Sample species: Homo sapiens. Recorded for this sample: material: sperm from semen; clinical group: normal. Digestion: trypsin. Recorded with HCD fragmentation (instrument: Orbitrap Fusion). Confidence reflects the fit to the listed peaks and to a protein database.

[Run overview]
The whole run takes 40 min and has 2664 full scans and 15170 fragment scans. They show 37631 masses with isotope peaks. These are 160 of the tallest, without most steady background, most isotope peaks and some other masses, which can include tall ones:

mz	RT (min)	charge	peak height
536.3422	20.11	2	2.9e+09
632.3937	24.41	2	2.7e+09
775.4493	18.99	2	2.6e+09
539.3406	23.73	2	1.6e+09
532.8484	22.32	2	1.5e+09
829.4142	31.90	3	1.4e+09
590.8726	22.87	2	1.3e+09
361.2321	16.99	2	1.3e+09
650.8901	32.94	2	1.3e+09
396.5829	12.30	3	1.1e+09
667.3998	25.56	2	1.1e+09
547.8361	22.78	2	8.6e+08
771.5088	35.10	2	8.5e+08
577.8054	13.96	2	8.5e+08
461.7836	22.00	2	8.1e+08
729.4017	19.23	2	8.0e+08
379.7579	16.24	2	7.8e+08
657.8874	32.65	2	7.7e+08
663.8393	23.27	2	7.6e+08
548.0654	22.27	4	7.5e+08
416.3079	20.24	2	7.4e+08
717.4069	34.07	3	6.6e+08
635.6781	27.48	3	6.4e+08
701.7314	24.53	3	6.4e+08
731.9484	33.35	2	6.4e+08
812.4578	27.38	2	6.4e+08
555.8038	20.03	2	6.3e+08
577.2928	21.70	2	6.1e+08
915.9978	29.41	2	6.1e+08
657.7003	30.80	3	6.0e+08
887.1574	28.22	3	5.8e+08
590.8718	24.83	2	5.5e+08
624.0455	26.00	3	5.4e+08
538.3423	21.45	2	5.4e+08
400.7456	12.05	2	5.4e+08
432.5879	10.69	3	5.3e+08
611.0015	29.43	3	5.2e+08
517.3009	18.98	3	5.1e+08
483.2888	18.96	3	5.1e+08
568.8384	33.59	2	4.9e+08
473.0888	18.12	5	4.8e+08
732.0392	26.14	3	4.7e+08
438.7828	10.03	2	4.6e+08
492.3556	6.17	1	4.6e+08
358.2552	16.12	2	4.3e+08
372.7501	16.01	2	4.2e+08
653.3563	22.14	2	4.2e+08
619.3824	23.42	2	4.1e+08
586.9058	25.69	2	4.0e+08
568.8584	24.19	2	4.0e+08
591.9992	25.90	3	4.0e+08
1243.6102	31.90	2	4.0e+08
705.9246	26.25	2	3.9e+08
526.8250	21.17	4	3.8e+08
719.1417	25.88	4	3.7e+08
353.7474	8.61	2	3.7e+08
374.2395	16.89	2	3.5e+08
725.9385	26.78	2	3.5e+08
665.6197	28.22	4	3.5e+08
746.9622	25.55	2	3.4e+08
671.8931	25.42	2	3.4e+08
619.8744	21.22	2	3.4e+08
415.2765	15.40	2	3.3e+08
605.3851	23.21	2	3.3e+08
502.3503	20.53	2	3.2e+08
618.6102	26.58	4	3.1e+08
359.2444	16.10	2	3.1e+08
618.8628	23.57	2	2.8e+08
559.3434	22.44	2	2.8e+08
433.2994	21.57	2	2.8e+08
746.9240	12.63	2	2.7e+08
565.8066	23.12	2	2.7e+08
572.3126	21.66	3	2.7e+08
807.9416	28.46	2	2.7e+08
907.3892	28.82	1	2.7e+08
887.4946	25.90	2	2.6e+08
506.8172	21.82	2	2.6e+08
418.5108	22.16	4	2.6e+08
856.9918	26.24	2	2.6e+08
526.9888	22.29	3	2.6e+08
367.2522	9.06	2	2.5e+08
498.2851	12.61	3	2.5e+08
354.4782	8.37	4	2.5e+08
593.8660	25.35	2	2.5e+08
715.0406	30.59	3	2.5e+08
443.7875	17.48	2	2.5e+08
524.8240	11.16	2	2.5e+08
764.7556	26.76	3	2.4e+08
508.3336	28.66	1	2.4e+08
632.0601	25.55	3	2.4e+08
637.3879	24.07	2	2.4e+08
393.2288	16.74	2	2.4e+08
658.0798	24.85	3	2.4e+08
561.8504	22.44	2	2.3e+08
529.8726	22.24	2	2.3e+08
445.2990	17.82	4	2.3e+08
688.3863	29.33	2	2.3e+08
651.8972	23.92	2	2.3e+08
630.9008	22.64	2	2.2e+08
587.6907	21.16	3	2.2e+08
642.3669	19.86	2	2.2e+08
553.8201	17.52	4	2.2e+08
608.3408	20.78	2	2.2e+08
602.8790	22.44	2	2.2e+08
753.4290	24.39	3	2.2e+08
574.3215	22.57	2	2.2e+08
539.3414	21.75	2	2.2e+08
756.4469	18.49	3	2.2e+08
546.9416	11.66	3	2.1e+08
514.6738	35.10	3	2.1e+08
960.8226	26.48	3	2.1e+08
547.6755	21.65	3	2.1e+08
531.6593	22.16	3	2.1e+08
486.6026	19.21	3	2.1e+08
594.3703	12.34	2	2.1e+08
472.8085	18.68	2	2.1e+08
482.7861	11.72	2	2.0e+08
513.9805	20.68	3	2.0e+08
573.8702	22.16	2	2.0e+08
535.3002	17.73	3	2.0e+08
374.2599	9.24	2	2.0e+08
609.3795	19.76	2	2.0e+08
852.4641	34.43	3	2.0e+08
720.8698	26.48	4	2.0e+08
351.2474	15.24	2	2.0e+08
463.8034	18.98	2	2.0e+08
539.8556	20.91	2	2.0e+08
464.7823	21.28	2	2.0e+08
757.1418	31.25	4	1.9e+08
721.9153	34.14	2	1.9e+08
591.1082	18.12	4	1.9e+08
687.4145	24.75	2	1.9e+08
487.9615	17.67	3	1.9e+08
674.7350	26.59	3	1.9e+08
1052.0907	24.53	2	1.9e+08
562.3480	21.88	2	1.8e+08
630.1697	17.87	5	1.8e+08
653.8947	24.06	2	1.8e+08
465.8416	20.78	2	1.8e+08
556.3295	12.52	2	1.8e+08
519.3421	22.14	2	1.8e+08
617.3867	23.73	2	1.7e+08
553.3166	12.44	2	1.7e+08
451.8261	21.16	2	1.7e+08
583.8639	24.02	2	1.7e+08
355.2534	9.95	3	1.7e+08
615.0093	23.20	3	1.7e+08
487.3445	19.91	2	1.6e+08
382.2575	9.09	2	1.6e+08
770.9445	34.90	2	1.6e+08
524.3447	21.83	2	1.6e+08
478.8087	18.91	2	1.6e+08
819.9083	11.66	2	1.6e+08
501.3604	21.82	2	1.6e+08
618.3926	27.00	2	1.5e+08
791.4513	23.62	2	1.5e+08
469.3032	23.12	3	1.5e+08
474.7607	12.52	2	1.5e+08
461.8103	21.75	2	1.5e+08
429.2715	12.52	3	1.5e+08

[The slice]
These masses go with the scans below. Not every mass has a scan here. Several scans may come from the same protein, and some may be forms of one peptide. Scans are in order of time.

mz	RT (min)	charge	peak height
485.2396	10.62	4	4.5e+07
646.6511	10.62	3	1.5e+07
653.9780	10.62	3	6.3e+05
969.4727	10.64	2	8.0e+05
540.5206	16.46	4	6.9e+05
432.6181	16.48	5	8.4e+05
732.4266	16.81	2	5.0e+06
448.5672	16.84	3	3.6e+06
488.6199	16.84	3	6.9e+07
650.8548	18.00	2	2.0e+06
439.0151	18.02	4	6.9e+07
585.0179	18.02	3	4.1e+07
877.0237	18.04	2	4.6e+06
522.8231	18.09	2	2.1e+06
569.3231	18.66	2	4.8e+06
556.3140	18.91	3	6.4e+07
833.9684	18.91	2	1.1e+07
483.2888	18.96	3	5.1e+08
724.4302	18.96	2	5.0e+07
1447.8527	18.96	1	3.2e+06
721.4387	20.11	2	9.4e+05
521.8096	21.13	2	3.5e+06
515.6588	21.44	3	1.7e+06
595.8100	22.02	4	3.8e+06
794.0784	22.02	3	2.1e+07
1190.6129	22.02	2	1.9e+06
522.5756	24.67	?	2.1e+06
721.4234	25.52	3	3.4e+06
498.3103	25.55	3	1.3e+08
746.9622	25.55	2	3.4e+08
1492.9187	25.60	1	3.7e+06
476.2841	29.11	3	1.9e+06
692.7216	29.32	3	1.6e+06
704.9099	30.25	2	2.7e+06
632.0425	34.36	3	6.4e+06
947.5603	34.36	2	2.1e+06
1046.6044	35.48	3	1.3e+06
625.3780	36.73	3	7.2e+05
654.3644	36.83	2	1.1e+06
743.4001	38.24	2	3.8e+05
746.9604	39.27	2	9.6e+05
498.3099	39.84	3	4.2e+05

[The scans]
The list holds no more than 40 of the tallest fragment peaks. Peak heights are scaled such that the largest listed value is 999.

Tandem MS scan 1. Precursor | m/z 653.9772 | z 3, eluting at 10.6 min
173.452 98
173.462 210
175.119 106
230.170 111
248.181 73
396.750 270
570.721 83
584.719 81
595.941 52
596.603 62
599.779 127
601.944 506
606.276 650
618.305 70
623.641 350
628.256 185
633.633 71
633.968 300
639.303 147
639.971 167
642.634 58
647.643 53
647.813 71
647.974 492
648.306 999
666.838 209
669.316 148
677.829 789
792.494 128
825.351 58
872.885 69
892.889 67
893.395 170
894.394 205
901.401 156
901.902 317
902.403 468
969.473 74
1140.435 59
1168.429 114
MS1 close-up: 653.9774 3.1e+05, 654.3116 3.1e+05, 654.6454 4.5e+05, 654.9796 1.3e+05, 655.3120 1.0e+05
Interpretation: unknown

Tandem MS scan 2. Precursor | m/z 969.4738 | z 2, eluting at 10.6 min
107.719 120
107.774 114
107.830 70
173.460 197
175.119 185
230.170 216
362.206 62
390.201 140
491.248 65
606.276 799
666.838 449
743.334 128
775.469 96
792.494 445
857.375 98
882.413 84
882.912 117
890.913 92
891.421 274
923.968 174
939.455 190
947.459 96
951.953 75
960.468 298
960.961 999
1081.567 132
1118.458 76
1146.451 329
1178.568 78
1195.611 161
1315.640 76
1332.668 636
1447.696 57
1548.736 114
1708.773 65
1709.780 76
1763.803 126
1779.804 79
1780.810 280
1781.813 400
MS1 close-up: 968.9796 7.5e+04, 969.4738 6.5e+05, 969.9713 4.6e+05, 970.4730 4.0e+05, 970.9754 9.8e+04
Interpretation: (+229.16)-C(+57.02)TDHNC(+57.02)EPYK(+229.16)R (confidence 0.99)
What each peak is:
175.119  y1
230.170  whole tag
362.206  a1
390.201  b1
491.248  b2
606.276  b3
666.838  y8^2
743.334  b4
775.469  y4-NH3
792.494  y4
857.375  b5
882.413  b10^2
882.912  b10^2 M+1
960.468  prec-H2O^2
960.961  prec-NH3^2
1081.567  y6
1118.458  a7
1146.451  b7
1195.611  y7
1315.640  y8-NH3
1332.668  y8
1447.696  y9
1548.736  y10

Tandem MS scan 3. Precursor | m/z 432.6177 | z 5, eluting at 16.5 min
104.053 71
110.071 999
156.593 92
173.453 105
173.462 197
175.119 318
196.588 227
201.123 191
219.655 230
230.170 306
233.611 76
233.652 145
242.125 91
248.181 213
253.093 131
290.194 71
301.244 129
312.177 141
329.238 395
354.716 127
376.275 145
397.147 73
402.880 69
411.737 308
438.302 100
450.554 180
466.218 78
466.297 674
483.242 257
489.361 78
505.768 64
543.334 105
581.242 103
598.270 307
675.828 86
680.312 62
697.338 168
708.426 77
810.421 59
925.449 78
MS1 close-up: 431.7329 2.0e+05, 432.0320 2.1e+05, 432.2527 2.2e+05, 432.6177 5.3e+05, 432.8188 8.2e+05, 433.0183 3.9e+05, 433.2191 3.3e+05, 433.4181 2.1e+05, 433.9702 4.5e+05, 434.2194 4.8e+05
Interpretation: (+229.16)-VHLENMGSHDIVDGNHR (confidence 0.99)
What each peak is:
104.053  imm M
110.071  imm H
156.593  y2^2
175.119  y1
230.170  whole tag
233.611  y4-NH3^2
233.652  b2^2
242.125  y4^2
253.093  int HD
290.194  b3^2
301.244  a1
312.177  y2
329.238  b1
354.716  b4^2
397.147  int GSHD
411.737  b5^2
438.302  a2
450.554  b10^3
466.218  y4-NH3
466.297  b2
483.242  y4
505.768  b7^2
581.242  y5-NH3
598.270  y5
680.312  y6-NH3
697.338  y6
708.426  b4
810.421  y7
925.449  y8

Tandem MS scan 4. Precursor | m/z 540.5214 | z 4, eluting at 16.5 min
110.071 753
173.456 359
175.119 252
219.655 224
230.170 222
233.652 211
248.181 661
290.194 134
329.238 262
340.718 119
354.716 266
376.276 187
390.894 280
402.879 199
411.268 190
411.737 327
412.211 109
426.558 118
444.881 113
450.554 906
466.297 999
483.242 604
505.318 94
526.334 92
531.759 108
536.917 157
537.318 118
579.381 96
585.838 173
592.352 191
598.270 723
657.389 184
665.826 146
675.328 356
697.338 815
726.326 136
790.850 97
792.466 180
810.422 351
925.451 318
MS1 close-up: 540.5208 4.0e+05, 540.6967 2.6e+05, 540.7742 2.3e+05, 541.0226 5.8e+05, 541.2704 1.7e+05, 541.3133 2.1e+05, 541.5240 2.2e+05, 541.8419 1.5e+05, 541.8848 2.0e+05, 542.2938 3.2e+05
The same neutral mass as scan 3, in a different charge state and at about the same time. Shared peaks include that scan's b5^2, b10^3, y1, y4, y5, y6, y7 and y8.
Interpretation: (+229.16)-VHLENMGSHDIVDGNHR (confidence 0.99)
What each peak is:
110.071  imm H
175.119  y1
230.170  whole tag
233.652  b2^2
290.194  b3^2
329.238  b1
354.716  b4^2
411.737  b5^2
412.211  b9^3
450.554  b10^3
466.297  b2
483.242  y4
531.759  y9^2
579.381  b3
598.270  y5
675.328  b10^2
697.338  y6
726.326  y13^2
790.850  y14^2
810.422  y7
925.451  y8

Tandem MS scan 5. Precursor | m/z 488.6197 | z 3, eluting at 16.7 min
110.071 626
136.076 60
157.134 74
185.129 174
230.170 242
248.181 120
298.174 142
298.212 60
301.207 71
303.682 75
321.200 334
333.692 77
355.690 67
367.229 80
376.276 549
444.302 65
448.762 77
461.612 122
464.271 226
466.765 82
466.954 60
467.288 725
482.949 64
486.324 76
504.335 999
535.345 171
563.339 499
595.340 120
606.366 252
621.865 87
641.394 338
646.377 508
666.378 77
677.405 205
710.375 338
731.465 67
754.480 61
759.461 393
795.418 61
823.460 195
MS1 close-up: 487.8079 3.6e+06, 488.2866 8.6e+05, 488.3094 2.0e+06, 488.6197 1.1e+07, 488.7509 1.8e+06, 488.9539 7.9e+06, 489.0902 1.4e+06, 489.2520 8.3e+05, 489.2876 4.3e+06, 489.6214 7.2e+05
Interpretation: (+229.16)-AYVM(+15.99)LHQK(+229.16) (confidence 0.99)
What each peak is:
110.071  imm H
136.076  imm Y
230.170  whole tag
301.207  b1
321.200  y3^2
376.276  y1
464.271  b2
467.288  prec-CH4SO^3
482.949  prec-NH3^3
486.324  y2-H2O
504.335  y2
535.345  a3
563.339  b3
641.394  y3
646.377  b4-CH4SO
710.375  b4
754.480  y4
759.461  b5-CH4SO
823.460  b5

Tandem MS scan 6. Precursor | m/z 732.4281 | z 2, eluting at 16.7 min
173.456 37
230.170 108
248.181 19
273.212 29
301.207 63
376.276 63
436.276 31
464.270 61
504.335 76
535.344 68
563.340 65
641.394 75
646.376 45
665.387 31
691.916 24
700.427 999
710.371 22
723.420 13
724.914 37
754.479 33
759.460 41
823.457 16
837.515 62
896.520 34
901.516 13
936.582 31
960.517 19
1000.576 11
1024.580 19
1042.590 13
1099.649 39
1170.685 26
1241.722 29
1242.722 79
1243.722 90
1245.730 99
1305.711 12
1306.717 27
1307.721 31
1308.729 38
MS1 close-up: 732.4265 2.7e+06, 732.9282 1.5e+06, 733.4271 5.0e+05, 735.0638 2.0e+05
The same neutral mass as scan 5, at another charge and at about the same time. The peaks in common include that scan's b2, b3, b4, b5, y1, y2, y3 and y4.
Interpretation: (+229.16)-AYVM(+15.99)LHQK(+229.16) (confidence 0.99)
What each peak is:
230.170  whole tag
273.212  a1
301.207  b1
376.276  y1
436.276  a2
464.270  b2
504.335  y2
535.344  a3
563.340  b3
641.394  y3
646.376  b4-CH4SO
700.427  prec-CH4SO^2
710.371  b4
723.420  prec-H2O^2
754.479  y4
759.460  b5-CH4SO
823.457  b5
837.515  y5-CH4SO
896.520  b6-CH4SO
901.516  y5
936.582  y6-CH4SO
960.517  b6
1000.576  y6
1024.580  b7-CH4SO
1099.649  y7-CH4SO

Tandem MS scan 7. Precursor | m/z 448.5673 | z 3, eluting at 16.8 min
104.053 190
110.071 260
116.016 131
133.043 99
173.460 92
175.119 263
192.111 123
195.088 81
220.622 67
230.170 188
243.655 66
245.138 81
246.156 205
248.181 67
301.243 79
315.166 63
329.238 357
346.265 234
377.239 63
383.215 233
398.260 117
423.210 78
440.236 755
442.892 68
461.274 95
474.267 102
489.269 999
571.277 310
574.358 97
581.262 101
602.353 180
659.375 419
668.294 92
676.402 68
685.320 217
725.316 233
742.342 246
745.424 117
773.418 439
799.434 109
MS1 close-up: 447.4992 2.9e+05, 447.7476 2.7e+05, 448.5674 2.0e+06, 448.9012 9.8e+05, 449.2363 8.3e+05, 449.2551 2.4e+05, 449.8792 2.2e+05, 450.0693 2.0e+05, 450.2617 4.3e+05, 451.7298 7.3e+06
Interpretation: (+229.16)-VC(+57.02)LGNMGHAR (confidence 0.99)
What each peak is:
104.053  imm M
110.071  imm H
133.043  imm C(cam)
175.119  y1
192.111  y3^2
195.088  int GH
220.622  y4^2
230.170  whole tag
246.156  y2
301.243  a1
329.238  b1
383.215  y3
423.210  y4-NH3
440.236  y4
442.892  prec-NH3^3
461.274  a2
489.269  b2
571.277  y5
574.358  a3
602.353  b3
659.375  b4
668.294  y6-NH3
685.320  y6
725.316  y7-NH3
742.342  y7
745.424  a5
773.418  b5

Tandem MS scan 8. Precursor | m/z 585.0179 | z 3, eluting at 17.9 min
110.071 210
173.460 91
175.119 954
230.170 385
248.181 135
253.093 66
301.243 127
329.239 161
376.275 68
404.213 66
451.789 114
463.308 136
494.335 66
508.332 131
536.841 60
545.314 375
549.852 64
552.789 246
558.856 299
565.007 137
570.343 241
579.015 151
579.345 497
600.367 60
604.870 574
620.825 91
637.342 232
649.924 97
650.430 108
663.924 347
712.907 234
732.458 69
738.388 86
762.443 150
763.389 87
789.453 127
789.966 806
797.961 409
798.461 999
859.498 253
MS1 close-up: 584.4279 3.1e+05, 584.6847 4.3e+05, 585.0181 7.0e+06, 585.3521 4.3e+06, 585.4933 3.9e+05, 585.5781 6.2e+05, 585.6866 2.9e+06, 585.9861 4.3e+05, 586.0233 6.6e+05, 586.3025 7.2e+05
Interpretation: (+229.16)-VTDK(+229.16)LTPIHDR (confidence 0.99)
What each peak is:
110.071  imm H
175.119  y1
230.170  whole tag
253.093  int HD
301.243  a1
329.239  b1
451.789  b4^2
508.332  b5^2
545.314  b3
549.852  b6-H2O^2
558.856  b6^2
579.015  prec-H2O^3
579.345  prec-NH3^3
604.870  y8^2
637.342  y5
663.924  b8^2
712.907  y10^2
732.458  b9^2
738.388  y6
789.966  b10^2

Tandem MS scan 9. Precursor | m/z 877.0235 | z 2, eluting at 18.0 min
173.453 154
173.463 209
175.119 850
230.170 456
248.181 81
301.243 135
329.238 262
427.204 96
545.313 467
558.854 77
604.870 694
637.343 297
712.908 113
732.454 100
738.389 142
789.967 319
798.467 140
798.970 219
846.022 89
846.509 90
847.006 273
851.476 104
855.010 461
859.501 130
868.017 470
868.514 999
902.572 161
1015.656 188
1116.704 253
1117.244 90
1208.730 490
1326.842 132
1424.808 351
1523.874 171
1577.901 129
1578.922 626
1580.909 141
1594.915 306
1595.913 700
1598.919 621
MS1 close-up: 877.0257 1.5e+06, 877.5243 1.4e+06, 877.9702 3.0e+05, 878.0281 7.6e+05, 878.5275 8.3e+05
The same neutral mass as scan 8, in a different charge state and at about the same time. Shared peaks include scan 8's b6^2, b9^2, b10^2, y1, y5, y6, y8^2 and y10^2.
Interpretation: (+229.16)-VTDK(+229.16)LTPIHDR (confidence 0.99)
What each peak is:
175.119  y1
230.170  whole tag
301.243  a1
329.238  b1
427.204  y3
545.313  b3
558.854  b6^2
604.870  y8^2
637.343  y5
712.908  y10^2
732.454  b9^2
738.389  y6
789.967  b10^2
851.476  y7
868.017  prec-H2O^2
868.514  prec-NH3^2
902.572  b4
1015.656  b5
1116.704  b6
1208.730  y8
1326.842  b8
1424.808  y10
1578.922  b10

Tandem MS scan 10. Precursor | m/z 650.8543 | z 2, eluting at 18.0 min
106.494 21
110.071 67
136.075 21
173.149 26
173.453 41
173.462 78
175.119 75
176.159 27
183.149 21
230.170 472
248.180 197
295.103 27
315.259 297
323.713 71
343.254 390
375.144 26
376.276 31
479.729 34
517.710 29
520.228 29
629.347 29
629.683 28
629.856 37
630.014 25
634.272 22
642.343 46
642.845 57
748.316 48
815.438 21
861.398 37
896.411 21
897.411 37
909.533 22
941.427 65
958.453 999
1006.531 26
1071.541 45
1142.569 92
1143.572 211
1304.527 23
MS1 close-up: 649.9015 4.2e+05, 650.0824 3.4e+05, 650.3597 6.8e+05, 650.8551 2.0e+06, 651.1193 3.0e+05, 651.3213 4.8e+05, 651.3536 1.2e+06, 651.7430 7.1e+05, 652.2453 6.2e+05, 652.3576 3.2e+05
Interpretation: (+229.16)-IPLNNGAGC(+57.02)R (confidence 0.99)
What each peak is:
175.119  y1
230.170  whole tag
315.259  a1
343.254  b1
375.144  y3-NH3
479.729  y9^2
520.228  y5
634.272  y6
642.343  prec-NH3^2
642.845  prec-NH3^2 M+1
748.316  y7
861.398  y8
909.533  b7
941.427  y9-NH3
958.453  y9

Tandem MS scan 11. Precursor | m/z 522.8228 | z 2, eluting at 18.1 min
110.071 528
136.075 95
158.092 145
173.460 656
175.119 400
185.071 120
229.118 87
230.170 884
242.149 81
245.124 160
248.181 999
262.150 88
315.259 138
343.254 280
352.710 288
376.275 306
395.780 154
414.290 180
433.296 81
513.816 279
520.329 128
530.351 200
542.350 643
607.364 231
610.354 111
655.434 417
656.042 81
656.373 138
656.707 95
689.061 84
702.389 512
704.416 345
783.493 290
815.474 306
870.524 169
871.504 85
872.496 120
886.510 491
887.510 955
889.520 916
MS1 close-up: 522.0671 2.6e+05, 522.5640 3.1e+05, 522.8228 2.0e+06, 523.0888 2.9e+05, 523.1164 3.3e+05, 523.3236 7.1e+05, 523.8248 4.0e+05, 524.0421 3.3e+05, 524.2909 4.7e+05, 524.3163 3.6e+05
Interpretation: (+229.16)-LAQLQSR (confidence 0.99)
What each peak is:
158.092  y1-NH3
175.119  y1
230.170  whole tag
245.124  y2-NH3
262.150  y2
315.259  a1
343.254  b1
414.290  b2
513.816  prec-H2O^2
542.350  b3
655.434  b4
702.389  y6
783.493  b5
870.524  b6

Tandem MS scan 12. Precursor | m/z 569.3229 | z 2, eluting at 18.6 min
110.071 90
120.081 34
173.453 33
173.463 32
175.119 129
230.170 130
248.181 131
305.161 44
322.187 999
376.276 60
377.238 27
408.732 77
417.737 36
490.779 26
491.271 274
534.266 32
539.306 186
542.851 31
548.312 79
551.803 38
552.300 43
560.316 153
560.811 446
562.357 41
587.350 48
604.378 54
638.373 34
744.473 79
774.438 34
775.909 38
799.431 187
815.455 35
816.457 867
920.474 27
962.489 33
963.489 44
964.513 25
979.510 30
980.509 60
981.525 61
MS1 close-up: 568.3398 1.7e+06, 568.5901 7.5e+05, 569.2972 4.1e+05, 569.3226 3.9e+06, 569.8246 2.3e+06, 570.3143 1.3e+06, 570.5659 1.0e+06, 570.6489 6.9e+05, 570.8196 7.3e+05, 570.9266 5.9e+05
Interpretation: (+229.16)-FARPDFR (confidence 0.80)
What each peak is:
120.081  imm F
175.119  y1
230.170  whole tag
305.161  y2-NH3
322.187  y2
377.238  b1
408.732  b5^2
534.266  y4
560.316  prec-H2O^2
560.811  prec-NH3^2
587.350  b3-NH3
604.378  b3
799.431  b5-NH3
816.457  b5

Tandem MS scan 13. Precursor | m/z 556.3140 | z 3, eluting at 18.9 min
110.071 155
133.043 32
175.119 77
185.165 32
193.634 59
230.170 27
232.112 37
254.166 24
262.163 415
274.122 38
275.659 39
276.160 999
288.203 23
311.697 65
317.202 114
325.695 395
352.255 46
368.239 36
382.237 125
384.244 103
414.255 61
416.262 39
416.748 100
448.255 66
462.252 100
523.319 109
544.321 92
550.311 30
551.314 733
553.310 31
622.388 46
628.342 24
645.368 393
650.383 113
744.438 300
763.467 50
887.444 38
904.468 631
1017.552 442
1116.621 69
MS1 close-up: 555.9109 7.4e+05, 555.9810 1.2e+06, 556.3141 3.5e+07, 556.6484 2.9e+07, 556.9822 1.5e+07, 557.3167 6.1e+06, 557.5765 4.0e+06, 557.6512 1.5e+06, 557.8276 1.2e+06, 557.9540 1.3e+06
Interpretation: (+229.16)-SPHVLC(+57.02)VTQQLR (confidence 0.99)
What each peak is:
110.071  imm H
133.043  imm C(cam)
175.119  y1
230.170  whole tag
274.122  int LC(+57.02)
276.160  b3^2
288.203  y2
317.202  b1
325.695  b4^2
382.237  b5^2
414.255  b2
416.262  y3
462.252  b6^2
523.319  a3
544.321  y4
550.311  prec-H2O^3
551.314  b3
553.310  b8-H2O^2
622.388  a4
628.342  y5-NH3
645.368  y5
650.383  b4
744.438  y6
763.467  b5
887.444  y7-NH3
904.468  y7
1017.552  y8
1116.621  y9

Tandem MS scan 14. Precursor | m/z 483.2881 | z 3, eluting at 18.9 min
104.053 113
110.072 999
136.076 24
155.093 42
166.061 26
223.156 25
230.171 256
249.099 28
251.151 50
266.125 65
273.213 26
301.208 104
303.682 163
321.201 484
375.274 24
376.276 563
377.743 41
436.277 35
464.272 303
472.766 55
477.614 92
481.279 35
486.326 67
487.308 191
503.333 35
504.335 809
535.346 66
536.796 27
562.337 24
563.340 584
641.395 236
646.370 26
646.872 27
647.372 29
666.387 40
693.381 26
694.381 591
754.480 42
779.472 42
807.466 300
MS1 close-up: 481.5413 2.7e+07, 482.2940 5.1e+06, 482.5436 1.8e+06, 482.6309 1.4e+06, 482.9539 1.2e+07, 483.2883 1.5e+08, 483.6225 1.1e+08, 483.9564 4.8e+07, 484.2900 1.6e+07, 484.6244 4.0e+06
Against scan 5, the neutral mass is about 15.99 Da lighter. The peaks in common include that scan's b1, b2, b3, y1, y2, y3, y3^2 and y4. Shifted by that mass: that scan's b4 to 694.381, b5 to 807.466.
Interpretation: (+229.16)-AYVMLHQK(+229.16) (confidence 0.99)
What each peak is:
104.053  imm M
110.072  imm H
136.076  imm Y
223.156  int LH-CO
230.171  whole tag
251.151  int LH
266.125  int HQ
273.213  a1
301.208  b1
321.201  y3^2
376.276  y1
377.743  y4^2
436.277  a2
464.272  b2
472.766  b6^2
477.614  prec-NH3^3
486.326  y2-H2O
487.308  y2-NH3
504.335  y2
535.346  a3
536.796  b7^2
563.340  b3
641.395  y3
666.387  a4
694.381  b4
754.480  y4
779.472  a5
807.466  b5

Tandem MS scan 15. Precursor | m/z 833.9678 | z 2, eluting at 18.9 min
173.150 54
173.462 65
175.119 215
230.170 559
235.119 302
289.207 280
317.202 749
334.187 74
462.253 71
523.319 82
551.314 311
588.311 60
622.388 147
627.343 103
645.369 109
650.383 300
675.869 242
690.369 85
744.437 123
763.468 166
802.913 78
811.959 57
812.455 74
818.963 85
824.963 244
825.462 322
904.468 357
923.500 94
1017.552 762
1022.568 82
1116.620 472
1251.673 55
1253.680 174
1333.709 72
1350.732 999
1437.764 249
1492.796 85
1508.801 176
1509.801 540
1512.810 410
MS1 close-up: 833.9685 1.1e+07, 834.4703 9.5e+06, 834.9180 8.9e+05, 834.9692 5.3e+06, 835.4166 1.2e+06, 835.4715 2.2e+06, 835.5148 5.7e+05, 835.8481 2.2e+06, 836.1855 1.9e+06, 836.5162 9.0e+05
The same neutral mass as scan 13, at another charge and at about the same time. Shared peaks include that scan's b5, b6^2, y1, y5, y6, y7, y8 and y9.
Interpretation: (+229.16)-SPHVLC(+57.02)VTQQLR (confidence 0.99)
What each peak is:
175.119  y1
230.170  whole tag
235.119  int PH
289.207  a1
317.202  b1
334.187  int PHV
462.253  b6^2
523.319  a3
551.314  b3
622.388  a4
627.343  y10^2
645.369  y5
650.383  b4
675.869  y11^2
690.369  b10^2
744.437  y6
763.468  b5
824.963  prec-H2O^2
825.462  prec-NH3^2
904.468  y7
923.500  b6
1017.552  y8
1022.568  b7
1116.620  y9
1251.673  b9
1253.680  y10
1333.709  y11-NH3
1350.732  y11

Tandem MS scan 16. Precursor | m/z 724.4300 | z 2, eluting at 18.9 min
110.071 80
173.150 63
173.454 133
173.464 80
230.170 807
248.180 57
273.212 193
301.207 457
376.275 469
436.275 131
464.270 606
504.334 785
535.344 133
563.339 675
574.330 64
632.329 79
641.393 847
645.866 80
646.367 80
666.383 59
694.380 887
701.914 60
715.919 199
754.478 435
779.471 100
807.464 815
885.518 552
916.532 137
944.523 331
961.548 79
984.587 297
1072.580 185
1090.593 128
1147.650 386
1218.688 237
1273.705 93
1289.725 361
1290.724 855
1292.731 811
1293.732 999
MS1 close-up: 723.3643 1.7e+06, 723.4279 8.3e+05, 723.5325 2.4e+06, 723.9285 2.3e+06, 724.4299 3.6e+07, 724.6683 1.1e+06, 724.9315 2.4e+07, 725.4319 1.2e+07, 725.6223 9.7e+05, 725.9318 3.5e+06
Same neutral mass as scan 14, at another charge and at about the same time. Recurring here: that scan's b2, b3, b4, b5, y1, y2, y3 and y4.
Interpretation: (+229.16)-AYVMLHQK(+229.16) (confidence 0.99)
What each peak is:
110.071  imm H
230.170  whole tag
273.212  a1
301.207  b1
376.275  y1
436.275  a2
464.270  b2
504.334  y2
535.344  a3
563.339  b3
574.330  y7^2
641.393  y3
666.383  a4
694.380  b4
715.919  prec-NH3^2
754.478  y4
779.471  a5
807.464  b5
885.518  y5
916.532  a6
944.523  b6
984.587  y6
1072.580  b7
1147.650  y7

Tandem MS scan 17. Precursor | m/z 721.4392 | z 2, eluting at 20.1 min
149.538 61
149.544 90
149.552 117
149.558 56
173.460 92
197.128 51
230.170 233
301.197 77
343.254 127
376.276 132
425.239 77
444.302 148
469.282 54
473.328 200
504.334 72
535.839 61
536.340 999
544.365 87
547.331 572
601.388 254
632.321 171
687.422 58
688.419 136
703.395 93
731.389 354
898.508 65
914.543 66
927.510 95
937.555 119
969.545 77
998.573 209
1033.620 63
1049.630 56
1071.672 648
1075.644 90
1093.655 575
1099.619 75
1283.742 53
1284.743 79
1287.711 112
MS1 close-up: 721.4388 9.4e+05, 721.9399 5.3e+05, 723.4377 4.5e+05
Interpretation: (+229.16)-LTPVEEAPK(+229.16) (confidence 0.99)
What each peak is:
230.170  whole tag
343.254  b1
376.276  y1
444.302  b2
473.328  y2
544.365  y3
898.508  b6
969.545  b7
998.573  y7
1099.619  y8

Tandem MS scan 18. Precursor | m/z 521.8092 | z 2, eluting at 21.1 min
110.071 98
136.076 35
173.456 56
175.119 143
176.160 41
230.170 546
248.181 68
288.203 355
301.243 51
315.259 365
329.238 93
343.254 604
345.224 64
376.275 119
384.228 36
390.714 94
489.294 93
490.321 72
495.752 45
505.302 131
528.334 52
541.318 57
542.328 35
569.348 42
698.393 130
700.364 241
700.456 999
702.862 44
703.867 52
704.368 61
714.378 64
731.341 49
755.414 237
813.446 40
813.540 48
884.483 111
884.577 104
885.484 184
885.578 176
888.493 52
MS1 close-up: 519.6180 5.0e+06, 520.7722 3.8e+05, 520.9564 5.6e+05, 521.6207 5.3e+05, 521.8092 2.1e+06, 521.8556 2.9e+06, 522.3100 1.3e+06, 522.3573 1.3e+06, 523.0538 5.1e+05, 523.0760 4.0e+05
Interpretation: (+229.16)-LPEELGR (confidence 0.95)
What each peak is:
175.119  y1
230.170  whole tag
315.259  a1
343.254  b1
345.224  y3
569.348  b3
698.393  b4
700.364  y6

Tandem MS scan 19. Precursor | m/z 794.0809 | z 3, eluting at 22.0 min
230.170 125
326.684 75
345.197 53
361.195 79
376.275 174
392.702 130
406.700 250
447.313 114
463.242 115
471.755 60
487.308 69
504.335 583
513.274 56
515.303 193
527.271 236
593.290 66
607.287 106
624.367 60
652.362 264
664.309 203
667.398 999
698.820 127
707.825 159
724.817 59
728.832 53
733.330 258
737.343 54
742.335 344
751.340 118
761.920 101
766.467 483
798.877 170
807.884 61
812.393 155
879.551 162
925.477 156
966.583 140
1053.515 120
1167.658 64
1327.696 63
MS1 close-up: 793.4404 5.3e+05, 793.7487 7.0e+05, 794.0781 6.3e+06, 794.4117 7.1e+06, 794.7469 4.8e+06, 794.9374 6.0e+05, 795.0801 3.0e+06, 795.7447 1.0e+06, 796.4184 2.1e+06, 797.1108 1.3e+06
Interpretation: (+229.16)-DGIHC(+57.02)LQC(+57.02)NSSLVYGAK(+229.16) (confidence 0.99)
What each peak is:
230.170  whole tag
326.684  b4^2
345.197  b1
376.275  y1
406.700  b5^2
447.313  y2
463.242  b6^2
487.308  a3
504.335  y3
515.303  b3
527.271  b7^2
607.287  b8^2
624.367  a4
652.362  b4
664.309  b9^2
667.398  y4
698.820  b10-H2O^2
707.825  b10^2
742.335  b11-H2O^2
751.340  b11^2
766.467  y5
798.877  b12-H2O^2
807.884  b12^2
812.393  b5
879.551  y6
925.477  b6
966.583  y7
1167.658  y9
1327.696  y10

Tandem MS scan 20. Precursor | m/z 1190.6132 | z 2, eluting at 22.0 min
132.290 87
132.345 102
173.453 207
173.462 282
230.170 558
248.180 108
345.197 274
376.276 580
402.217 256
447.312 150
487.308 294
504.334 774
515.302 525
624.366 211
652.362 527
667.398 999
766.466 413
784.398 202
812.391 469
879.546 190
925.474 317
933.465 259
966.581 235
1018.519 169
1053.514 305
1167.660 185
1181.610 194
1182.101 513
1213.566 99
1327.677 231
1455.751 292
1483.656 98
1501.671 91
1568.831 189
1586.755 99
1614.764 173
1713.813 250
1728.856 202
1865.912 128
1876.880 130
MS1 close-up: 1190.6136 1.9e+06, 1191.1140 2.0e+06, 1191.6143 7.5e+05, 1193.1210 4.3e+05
The same neutral mass as scan 19, at another charge and at about the same time. Shared peaks include scan 19's y2, y3, y4, y5, y6, y7, y9 and y10.
Interpretation: (+229.16)-DGIHC(+57.02)LQC(+57.02)NSSLVYGAK(+229.16) (confidence 0.99)
What each peak is:
230.170  whole tag
345.197  b1
376.276  y1
402.217  b2
447.312  y2
487.308  a3
504.334  y3
515.302  b3
624.366  a4
652.362  b4
667.398  y4
766.466  y5
784.398  a5
812.391  b5
879.546  y6
925.474  b6
933.465  y14^2
966.581  y7
1018.519  y16^2
1167.660  y9
1181.610  prec-H2O^2
1182.101  prec-NH3^2
1213.566  b8
1327.677  y10
1455.751  y11
1483.656  b11-H2O
1501.671  b11
1568.831  y12
1586.755  a12
1614.764  b12
1713.813  b13
1728.856  y13
1865.912  y14
1876.880  b14

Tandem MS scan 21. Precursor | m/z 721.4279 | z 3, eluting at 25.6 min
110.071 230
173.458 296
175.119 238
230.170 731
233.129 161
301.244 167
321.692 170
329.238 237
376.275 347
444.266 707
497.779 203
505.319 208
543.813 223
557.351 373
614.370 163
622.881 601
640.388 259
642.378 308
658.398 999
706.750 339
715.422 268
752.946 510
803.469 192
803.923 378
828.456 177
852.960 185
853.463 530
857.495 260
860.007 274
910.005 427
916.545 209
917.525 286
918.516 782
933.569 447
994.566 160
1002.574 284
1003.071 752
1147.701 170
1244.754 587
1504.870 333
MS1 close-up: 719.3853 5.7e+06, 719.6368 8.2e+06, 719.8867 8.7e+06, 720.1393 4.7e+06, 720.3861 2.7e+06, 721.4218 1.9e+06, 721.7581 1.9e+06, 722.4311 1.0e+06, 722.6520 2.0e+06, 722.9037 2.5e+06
Interpretation: (+229.16)-VDLTPYPTISSINK(+229.16)R (confidence 0.99)
What each peak is:
175.119  y1
230.170  whole tag
301.244  a1
329.238  b1
444.266  b2
557.351  b3
614.370  y9-NH3^2
622.881  y9^2
640.388  b4-H2O
658.398  b4
715.422  prec-H2O^3
752.946  y11^2
803.469  y12^2
860.007  y13^2
916.545  y6-NH3
917.525  y14^2
918.516  b6
933.569  y6
1147.701  y8
1244.754  y9
1504.870  y11

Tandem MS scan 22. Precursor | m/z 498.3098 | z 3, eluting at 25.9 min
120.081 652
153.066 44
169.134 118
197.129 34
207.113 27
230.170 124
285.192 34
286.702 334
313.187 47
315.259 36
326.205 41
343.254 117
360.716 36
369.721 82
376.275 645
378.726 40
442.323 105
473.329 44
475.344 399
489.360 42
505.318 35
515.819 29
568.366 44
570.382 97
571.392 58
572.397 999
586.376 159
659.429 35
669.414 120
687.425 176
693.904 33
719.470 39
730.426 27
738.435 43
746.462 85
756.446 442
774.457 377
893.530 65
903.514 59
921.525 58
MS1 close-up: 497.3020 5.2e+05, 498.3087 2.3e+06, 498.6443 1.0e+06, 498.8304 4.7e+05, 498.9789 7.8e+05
Interpretation: (+229.16)-IVGSTSFPVK(+229.16) (confidence 0.99)
What each peak is:
120.081  imm F
169.134  int PV-CO
197.129  int PV
230.170  whole tag
286.702  y3^2
315.259  a1
343.254  b1
376.275  y1
442.323  b2
475.344  y2
568.366  b4-H2O
572.397  y3
586.376  b4
659.429  a5
669.414  b5-H2O
687.425  b5
719.470  y4
746.462  a6
756.446  b6-H2O
774.457  b6
893.530  a7
903.514  b7-H2O
921.525  b7

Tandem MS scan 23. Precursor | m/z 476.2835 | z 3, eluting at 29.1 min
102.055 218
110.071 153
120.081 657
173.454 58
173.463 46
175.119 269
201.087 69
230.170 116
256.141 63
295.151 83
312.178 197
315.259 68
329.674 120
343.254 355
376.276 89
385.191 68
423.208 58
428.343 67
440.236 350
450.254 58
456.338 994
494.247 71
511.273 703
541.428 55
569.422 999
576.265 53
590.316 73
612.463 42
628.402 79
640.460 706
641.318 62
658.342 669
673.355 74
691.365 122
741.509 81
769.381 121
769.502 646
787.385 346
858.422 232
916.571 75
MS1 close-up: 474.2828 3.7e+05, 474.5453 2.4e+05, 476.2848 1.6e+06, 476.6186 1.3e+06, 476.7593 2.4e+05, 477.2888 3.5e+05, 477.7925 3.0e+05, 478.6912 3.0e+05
Interpretation: (+229.16)-LLLAEFAQHR (confidence 0.99)
What each peak is:
102.055  imm E
110.071  imm H
120.081  imm F
175.119  y1
201.087  int AE
230.170  whole tag
256.141  y4^2
295.151  y2-NH3
312.178  y2
315.259  a1
329.674  y5^2
343.254  b1
385.191  y6-H2O^2
423.208  y3-NH3
428.343  a2
440.236  y3
456.338  b2
494.247  y4-NH3
511.273  y4
541.428  a3
569.422  b3
612.463  a4
640.460  b4
641.318  y5-NH3
658.342  y5
741.509  a5
769.381  y6-H2O
769.502  b5
787.385  y6
858.422  y7
916.571  b6

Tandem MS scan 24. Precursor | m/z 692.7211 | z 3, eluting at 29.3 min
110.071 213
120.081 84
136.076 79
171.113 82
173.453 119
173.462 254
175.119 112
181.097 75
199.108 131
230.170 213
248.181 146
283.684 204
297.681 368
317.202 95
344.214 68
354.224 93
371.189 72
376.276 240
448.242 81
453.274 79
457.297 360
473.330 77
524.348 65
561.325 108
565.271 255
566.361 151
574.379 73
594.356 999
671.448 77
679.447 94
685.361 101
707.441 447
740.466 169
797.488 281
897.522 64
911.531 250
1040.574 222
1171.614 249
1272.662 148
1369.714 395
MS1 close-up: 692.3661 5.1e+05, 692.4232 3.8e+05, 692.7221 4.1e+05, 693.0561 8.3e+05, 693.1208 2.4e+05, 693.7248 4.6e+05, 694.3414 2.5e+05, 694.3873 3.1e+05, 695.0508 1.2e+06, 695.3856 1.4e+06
Interpretation: (+229.16)-NLHIPTMENGPELILR (confidence 0.99)
What each peak is:
110.071  imm H
171.113  int PT-CO
175.119  y1
181.097  int PT-H2O
199.108  int PT
230.170  whole tag
297.681  b3^2
344.214  b1
354.224  b4^2
453.274  b6^2
457.297  b2
566.361  a3
594.356  b3
679.447  a4
685.361  y12^2
707.441  b4
740.466  y6
797.488  y7
911.531  y8
1040.574  y9
1171.614  y10
1272.662  y11
1369.714  y12

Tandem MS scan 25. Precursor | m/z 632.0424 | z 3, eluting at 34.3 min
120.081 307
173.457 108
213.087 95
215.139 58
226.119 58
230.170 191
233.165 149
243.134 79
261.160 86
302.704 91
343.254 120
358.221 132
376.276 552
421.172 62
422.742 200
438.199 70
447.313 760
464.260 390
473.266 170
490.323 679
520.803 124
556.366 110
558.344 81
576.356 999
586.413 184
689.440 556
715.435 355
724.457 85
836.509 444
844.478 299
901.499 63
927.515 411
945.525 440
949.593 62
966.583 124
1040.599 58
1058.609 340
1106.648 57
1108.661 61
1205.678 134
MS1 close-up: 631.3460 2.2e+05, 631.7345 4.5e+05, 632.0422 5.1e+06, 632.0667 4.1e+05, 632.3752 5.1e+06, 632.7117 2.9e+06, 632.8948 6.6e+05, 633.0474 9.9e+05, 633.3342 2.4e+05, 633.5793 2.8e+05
Interpretation: (+229.16)-LFPQETLFLEAK(+229.16) (confidence 0.99)
What each peak is:
120.081  imm F
215.139  int TL
226.119  int PQ
230.170  whole tag
233.165  int LF-CO
243.134  int LE
261.160  int LF
343.254  b1
376.276  y1
447.313  y2
490.323  b2
558.344  y3-H2O
576.356  y3
689.440  y4
715.435  b4
836.509  y5
844.478  b5
927.515  b6-H2O
945.525  b6
949.593  y6
1040.599  b7-H2O
1058.609  b7
1205.678  b8
Further peaks fit a co-eluting peptide: (+229.16)-NVIPALELVEPIK(+229.16)/3 at m/z 631.73, with b3 556.366, y3 586.413, b5 724.457, b7 966.583

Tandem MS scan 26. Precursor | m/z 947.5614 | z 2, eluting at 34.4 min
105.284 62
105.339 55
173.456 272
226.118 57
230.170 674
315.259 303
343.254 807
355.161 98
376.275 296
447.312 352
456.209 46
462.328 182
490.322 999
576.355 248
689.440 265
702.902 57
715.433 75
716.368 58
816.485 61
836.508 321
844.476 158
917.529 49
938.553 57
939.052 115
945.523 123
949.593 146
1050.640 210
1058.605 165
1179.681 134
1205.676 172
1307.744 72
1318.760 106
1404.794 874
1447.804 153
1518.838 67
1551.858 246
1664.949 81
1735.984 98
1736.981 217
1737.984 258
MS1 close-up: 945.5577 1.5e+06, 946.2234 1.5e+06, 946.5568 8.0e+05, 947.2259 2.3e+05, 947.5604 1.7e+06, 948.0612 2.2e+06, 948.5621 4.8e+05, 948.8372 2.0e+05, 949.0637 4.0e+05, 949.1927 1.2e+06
The same neutral mass as scan 25, in a different charge state and at about the same time. The peaks in common include that scan's b7, b8, y1, y2, y3, y4, y5 and y6.
Interpretation: (+229.16)-LFPQETLFLEAK(+229.16) (confidence 0.99)
What each peak is:
226.118  int PQ
230.170  whole tag
315.259  a1
343.254  b1
355.161  int PQE
376.275  y1
447.312  y2
456.209  int PQET
462.328  a2
490.322  b2
576.355  y3
689.440  y4
702.902  y10^2
715.433  b4
816.485  a5
836.508  y5
844.476  b5
917.529  a6
938.553  prec-H2O^2
939.052  prec-NH3^2
945.523  b6
949.593  y6
1050.640  y7
1058.605  b7
1179.681  y8
1205.676  b8
1307.744  y9
1318.760  b9
1404.794  y10
1447.804  b10
1518.838  b11
1551.858  y11

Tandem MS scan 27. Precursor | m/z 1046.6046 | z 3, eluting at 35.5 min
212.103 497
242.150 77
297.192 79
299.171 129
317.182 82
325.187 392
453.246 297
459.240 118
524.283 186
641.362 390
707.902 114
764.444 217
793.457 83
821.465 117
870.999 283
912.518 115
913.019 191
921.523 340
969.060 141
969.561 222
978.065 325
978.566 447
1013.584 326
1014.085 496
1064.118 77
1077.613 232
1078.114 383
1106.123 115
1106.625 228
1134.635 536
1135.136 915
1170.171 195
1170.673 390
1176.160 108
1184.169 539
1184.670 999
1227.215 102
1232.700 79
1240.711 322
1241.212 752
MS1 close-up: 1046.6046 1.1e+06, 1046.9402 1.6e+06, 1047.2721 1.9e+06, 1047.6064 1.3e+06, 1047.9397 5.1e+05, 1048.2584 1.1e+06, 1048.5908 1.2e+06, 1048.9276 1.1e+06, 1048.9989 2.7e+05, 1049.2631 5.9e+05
Interpretation: no peptide assigned

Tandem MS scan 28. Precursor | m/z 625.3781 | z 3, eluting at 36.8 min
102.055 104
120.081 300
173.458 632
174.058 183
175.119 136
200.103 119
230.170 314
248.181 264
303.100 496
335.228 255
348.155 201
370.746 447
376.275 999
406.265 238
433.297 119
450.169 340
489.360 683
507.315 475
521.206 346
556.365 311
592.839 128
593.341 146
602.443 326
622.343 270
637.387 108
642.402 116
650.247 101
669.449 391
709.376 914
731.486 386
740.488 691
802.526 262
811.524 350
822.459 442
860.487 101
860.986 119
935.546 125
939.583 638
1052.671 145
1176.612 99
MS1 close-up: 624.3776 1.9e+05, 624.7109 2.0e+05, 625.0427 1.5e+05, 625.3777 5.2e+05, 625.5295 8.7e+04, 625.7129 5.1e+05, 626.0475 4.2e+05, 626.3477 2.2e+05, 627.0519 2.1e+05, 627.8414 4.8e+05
Interpretation: (+229.16)-VQVLAAQLLSDMK(+229.16) (confidence 0.99)
What each peak is:
200.103  int AQ
230.170  whole tag
376.275  y1
507.315  y2
556.365  b3
622.343  y3
669.449  b4
709.376  y4
740.488  b5
811.524  b6
822.459  y5
935.546  y6
939.583  b7
1052.671  b8

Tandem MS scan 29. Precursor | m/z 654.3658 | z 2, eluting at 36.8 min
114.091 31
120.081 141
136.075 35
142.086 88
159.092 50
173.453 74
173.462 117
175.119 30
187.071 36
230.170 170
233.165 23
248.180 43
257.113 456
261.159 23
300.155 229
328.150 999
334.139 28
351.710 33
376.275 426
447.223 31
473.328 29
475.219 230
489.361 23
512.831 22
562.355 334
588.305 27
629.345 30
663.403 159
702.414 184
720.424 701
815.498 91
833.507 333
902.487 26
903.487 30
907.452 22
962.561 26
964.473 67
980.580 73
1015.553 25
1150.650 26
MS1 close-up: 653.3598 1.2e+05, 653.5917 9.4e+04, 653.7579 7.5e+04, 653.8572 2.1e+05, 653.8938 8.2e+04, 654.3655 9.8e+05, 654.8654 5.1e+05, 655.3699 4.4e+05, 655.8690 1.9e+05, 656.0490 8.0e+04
Interpretation: (+42.01)-VDAFLGTWK(+229.16) (confidence 0.99)
What each peak is:
114.091  a1
120.081  imm F
142.086  b1
159.092  imm W
187.071  int DA
230.170  whole tag
233.165  int FL-CO
257.113  b2
261.159  int FL
300.155  a3
328.150  b3
334.139  int DAF
351.710  y4-H2O^2
376.275  y1
447.223  a4
475.219  b4
562.355  y2
588.305  b5
663.403  y3
702.414  y4-H2O
720.424  y4
815.498  y5-H2O
833.507  y5
962.561  y6-H2O
980.580  y6

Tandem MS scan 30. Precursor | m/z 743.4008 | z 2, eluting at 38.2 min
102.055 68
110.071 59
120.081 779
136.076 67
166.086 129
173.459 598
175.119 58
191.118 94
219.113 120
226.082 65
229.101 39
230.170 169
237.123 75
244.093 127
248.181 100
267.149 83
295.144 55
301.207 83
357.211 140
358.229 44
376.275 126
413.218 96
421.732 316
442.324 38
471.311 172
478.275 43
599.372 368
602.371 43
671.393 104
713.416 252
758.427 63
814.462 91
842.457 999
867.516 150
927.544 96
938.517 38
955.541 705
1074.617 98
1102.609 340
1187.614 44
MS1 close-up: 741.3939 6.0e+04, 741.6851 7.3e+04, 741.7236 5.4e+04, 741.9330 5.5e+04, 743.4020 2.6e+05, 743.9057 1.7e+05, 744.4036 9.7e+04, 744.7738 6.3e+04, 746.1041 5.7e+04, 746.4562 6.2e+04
Interpretation: (+229.16)-AGLQNELFFAF (confidence 0.99)
What each peak is:
102.055  imm E
120.081  imm F
166.086  y1
219.113  y2-H2O
226.082  int NE-H2O
230.170  whole tag
237.123  y2
244.093  int NE
267.149  int FF-CO
295.144  int FF
301.207  b1
358.229  b2
471.311  b3
599.372  b4
713.416  b5
814.462  a6
842.457  b6
927.544  a7
938.517  b7-NH3
955.541  b7
1074.617  a8
1102.609  b8

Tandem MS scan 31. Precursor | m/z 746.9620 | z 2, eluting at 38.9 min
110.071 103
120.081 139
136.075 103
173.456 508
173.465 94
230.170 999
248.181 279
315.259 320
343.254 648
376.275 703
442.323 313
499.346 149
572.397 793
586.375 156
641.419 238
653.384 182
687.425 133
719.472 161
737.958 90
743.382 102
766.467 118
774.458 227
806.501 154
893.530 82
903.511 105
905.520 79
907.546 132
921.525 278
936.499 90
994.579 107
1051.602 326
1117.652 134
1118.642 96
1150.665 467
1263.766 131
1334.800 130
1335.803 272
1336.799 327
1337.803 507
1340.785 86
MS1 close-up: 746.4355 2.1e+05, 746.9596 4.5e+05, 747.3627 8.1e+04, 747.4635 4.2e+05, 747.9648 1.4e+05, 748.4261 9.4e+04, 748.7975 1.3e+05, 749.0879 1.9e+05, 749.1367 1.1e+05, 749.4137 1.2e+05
Same neutral mass as scan 22, at another charge, but 13 min later. Shared peaks include that scan's b2, b4, b5, b6, b7, y1, y3 and y4.
Interpretation: (+229.16)-IVGSTSFPVK(+229.16) (confidence 0.99)
What each peak is:
120.081  imm F
230.170  whole tag
315.259  a1
343.254  b1
376.275  y1
442.323  b2
499.346  b3
572.397  y3
586.375  b4
687.425  b5
719.472  y4
737.958  prec-H2O^2
774.458  b6
806.501  y5
893.530  a7
903.511  b7-H2O
907.546  y6
921.525  b7
994.579  y7
1051.602  y8
1117.652  b9
1150.665  y9

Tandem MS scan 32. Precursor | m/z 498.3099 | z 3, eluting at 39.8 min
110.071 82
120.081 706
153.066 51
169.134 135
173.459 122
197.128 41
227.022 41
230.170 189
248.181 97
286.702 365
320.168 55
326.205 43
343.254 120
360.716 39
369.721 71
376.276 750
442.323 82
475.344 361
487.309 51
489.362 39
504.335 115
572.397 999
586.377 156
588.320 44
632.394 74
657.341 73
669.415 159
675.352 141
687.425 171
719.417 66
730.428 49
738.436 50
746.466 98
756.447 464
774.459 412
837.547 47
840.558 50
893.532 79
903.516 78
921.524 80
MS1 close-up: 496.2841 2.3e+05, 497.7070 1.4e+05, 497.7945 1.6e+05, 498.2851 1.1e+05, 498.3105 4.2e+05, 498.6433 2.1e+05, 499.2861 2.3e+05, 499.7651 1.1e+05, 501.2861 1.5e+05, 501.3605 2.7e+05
Same precursor as scan 22, but 14 min later. Recurring here: scan 22's b4, b5, b6, b7, y1, y2, y3 and y3^2.
Interpretation: (+229.16)-IVGSTSFPVK(+229.16) (confidence 0.99)
What each peak is:
120.081  imm F
169.134  int PV-CO
197.128  int PV
230.170  whole tag
286.702  y3^2
343.254  b1
376.276  y1
442.323  b2
475.344  y2
572.397  y3
586.377  b4
669.415  b5-H2O
687.425  b5
746.466  a6
756.447  b6-H2O
774.459  b6
893.532  a7
903.516  b7-H2O
921.524  b7

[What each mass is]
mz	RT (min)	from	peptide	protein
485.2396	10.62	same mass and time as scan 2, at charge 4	(+229.16)-C(+57.02)TDHNC(+57.02)EPYK(+229.16)R	ZPBP
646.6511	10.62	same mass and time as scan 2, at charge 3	(+229.16)-C(+57.02)TDHNC(+57.02)EPYK(+229.16)R	ZPBP
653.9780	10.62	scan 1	unassigned	-
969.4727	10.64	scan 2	(+229.16)-C(+57.02)TDHNC(+57.02)EPYK(+229.16)R	ZPBP
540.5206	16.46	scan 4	(+229.16)-VHLENMGSHDIVDGNHR	SPTBN1 (or a close relative)
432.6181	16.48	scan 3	(+229.16)-VHLENMGSHDIVDGNHR	SPTBN1 (or a close relative)
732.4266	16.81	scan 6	(+229.16)-AYVM(+15.99)LHQK(+229.16)	ZPBP
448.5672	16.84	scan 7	(+229.16)-VC(+57.02)LGNMGHAR	IFT140
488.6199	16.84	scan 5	(+229.16)-AYVM(+15.99)LHQK(+229.16)	ZPBP
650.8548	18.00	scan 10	(+229.16)-IPLNNGAGC(+57.02)R	ERGIC1
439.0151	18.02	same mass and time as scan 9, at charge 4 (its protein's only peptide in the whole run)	(+229.16)-VTDK(+229.16)LTPIHDR	PSMB6 (rests on one peptide)
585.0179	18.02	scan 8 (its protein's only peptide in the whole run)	(+229.16)-VTDK(+229.16)LTPIHDR	PSMB6 (rests on one peptide)
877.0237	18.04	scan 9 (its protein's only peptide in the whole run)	(+229.16)-VTDK(+229.16)LTPIHDR	PSMB6 (rests on one peptide)
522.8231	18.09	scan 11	(+229.16)-LAQLQSR	IFT140 (or a close relative)
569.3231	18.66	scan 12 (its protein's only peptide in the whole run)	(+229.16)-FARPDFR (uncertain)	ARL6IP5, if the peptide is right (rests on one peptide)
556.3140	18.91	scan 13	(+229.16)-SPHVLC(+57.02)VTQQLR	ZPBP
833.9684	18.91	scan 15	(+229.16)-SPHVLC(+57.02)VTQQLR	ZPBP
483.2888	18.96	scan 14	(+229.16)-AYVMLHQK(+229.16)	ZPBP
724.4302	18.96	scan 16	(+229.16)-AYVMLHQK(+229.16)	ZPBP
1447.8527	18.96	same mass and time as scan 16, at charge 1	(+229.16)-AYVMLHQK(+229.16)	ZPBP
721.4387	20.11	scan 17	(+229.16)-LTPVEEAPK(+229.16)	ARHGDIA (or a close relative)
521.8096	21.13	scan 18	(+229.16)-LPEELGR	SPTBN1 (or a close relative)
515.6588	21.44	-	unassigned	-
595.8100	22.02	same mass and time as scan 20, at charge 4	(+229.16)-DGIHC(+57.02)LQC(+57.02)NSSLVYGAK(+229.16)	ZPBP
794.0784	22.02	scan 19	(+229.16)-DGIHC(+57.02)LQC(+57.02)NSSLVYGAK(+229.16)	ZPBP
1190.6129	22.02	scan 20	(+229.16)-DGIHC(+57.02)LQC(+57.02)NSSLVYGAK(+229.16)	ZPBP
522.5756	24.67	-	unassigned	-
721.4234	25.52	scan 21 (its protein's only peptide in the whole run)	(+229.16)-VDLTPYPTISSINK(+229.16)R	GSTZ1 (rests on one peptide)
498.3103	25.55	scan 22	(+229.16)-IVGSTSFPVK(+229.16)	ZPBP
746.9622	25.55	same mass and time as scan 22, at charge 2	(+229.16)-IVGSTSFPVK(+229.16)	ZPBP
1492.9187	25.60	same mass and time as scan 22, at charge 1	(+229.16)-IVGSTSFPVK(+229.16)	ZPBP
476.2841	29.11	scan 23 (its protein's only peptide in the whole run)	(+229.16)-LLLAEFAQHR	HPS6 (rests on one peptide)
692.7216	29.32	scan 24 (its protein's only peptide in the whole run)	(+229.16)-NLHIPTMENGPELILR	BCAT2 (rests on one peptide)
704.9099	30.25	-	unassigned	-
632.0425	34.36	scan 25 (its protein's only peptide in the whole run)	(+229.16)-LFPQETLFLEAK(+229.16)	FAF1 (rests on one peptide)
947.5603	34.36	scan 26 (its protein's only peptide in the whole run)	(+229.16)-LFPQETLFLEAK(+229.16)	FAF1 (rests on one peptide)
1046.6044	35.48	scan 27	unassigned	-
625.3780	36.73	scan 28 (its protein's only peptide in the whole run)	(+229.16)-VQVLAAQLLSDMK(+229.16)	MEAK7 (rests on one peptide)
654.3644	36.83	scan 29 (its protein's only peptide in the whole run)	(+42.01)-VDAFLGTWK(+229.16)	FABP3 (rests on one peptide)
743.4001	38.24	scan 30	(+229.16)-AGLQNELFFAF	ZPBP
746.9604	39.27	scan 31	(+229.16)-IVGSTSFPVK(+229.16)	ZPBP
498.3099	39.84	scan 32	(+229.16)-IVGSTSFPVK(+229.16)	ZPBP

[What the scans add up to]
- Scans 2, 5, 6, 13, 14, 15, 16, 19, 20, 22, 30, 31 and 32: 6 peptides of Zona pellucida-binding protein 1 (ZPBP, Q9BS86). These scans cover residues 62-91, 224-234, 248-258 and 332-348 of its 351 residues.
- Scans 3, 4 and 18: 2 peptides of Spectrin beta chain, non-erythrocytic 1 (SPTBN1, Q01082). These scans cover residues 128-144 and 1828-1834 of its 2364 residues. Each could also come from a close relative.
- Scans 7 and 11: 2 peptides of Intraflagellar transport protein 140 homolog (IFT140, Q96RY7). These scans cover residues 822-831 and 1329-1335 of its 1462 residues. 1 of the peptides could also come from a close relative.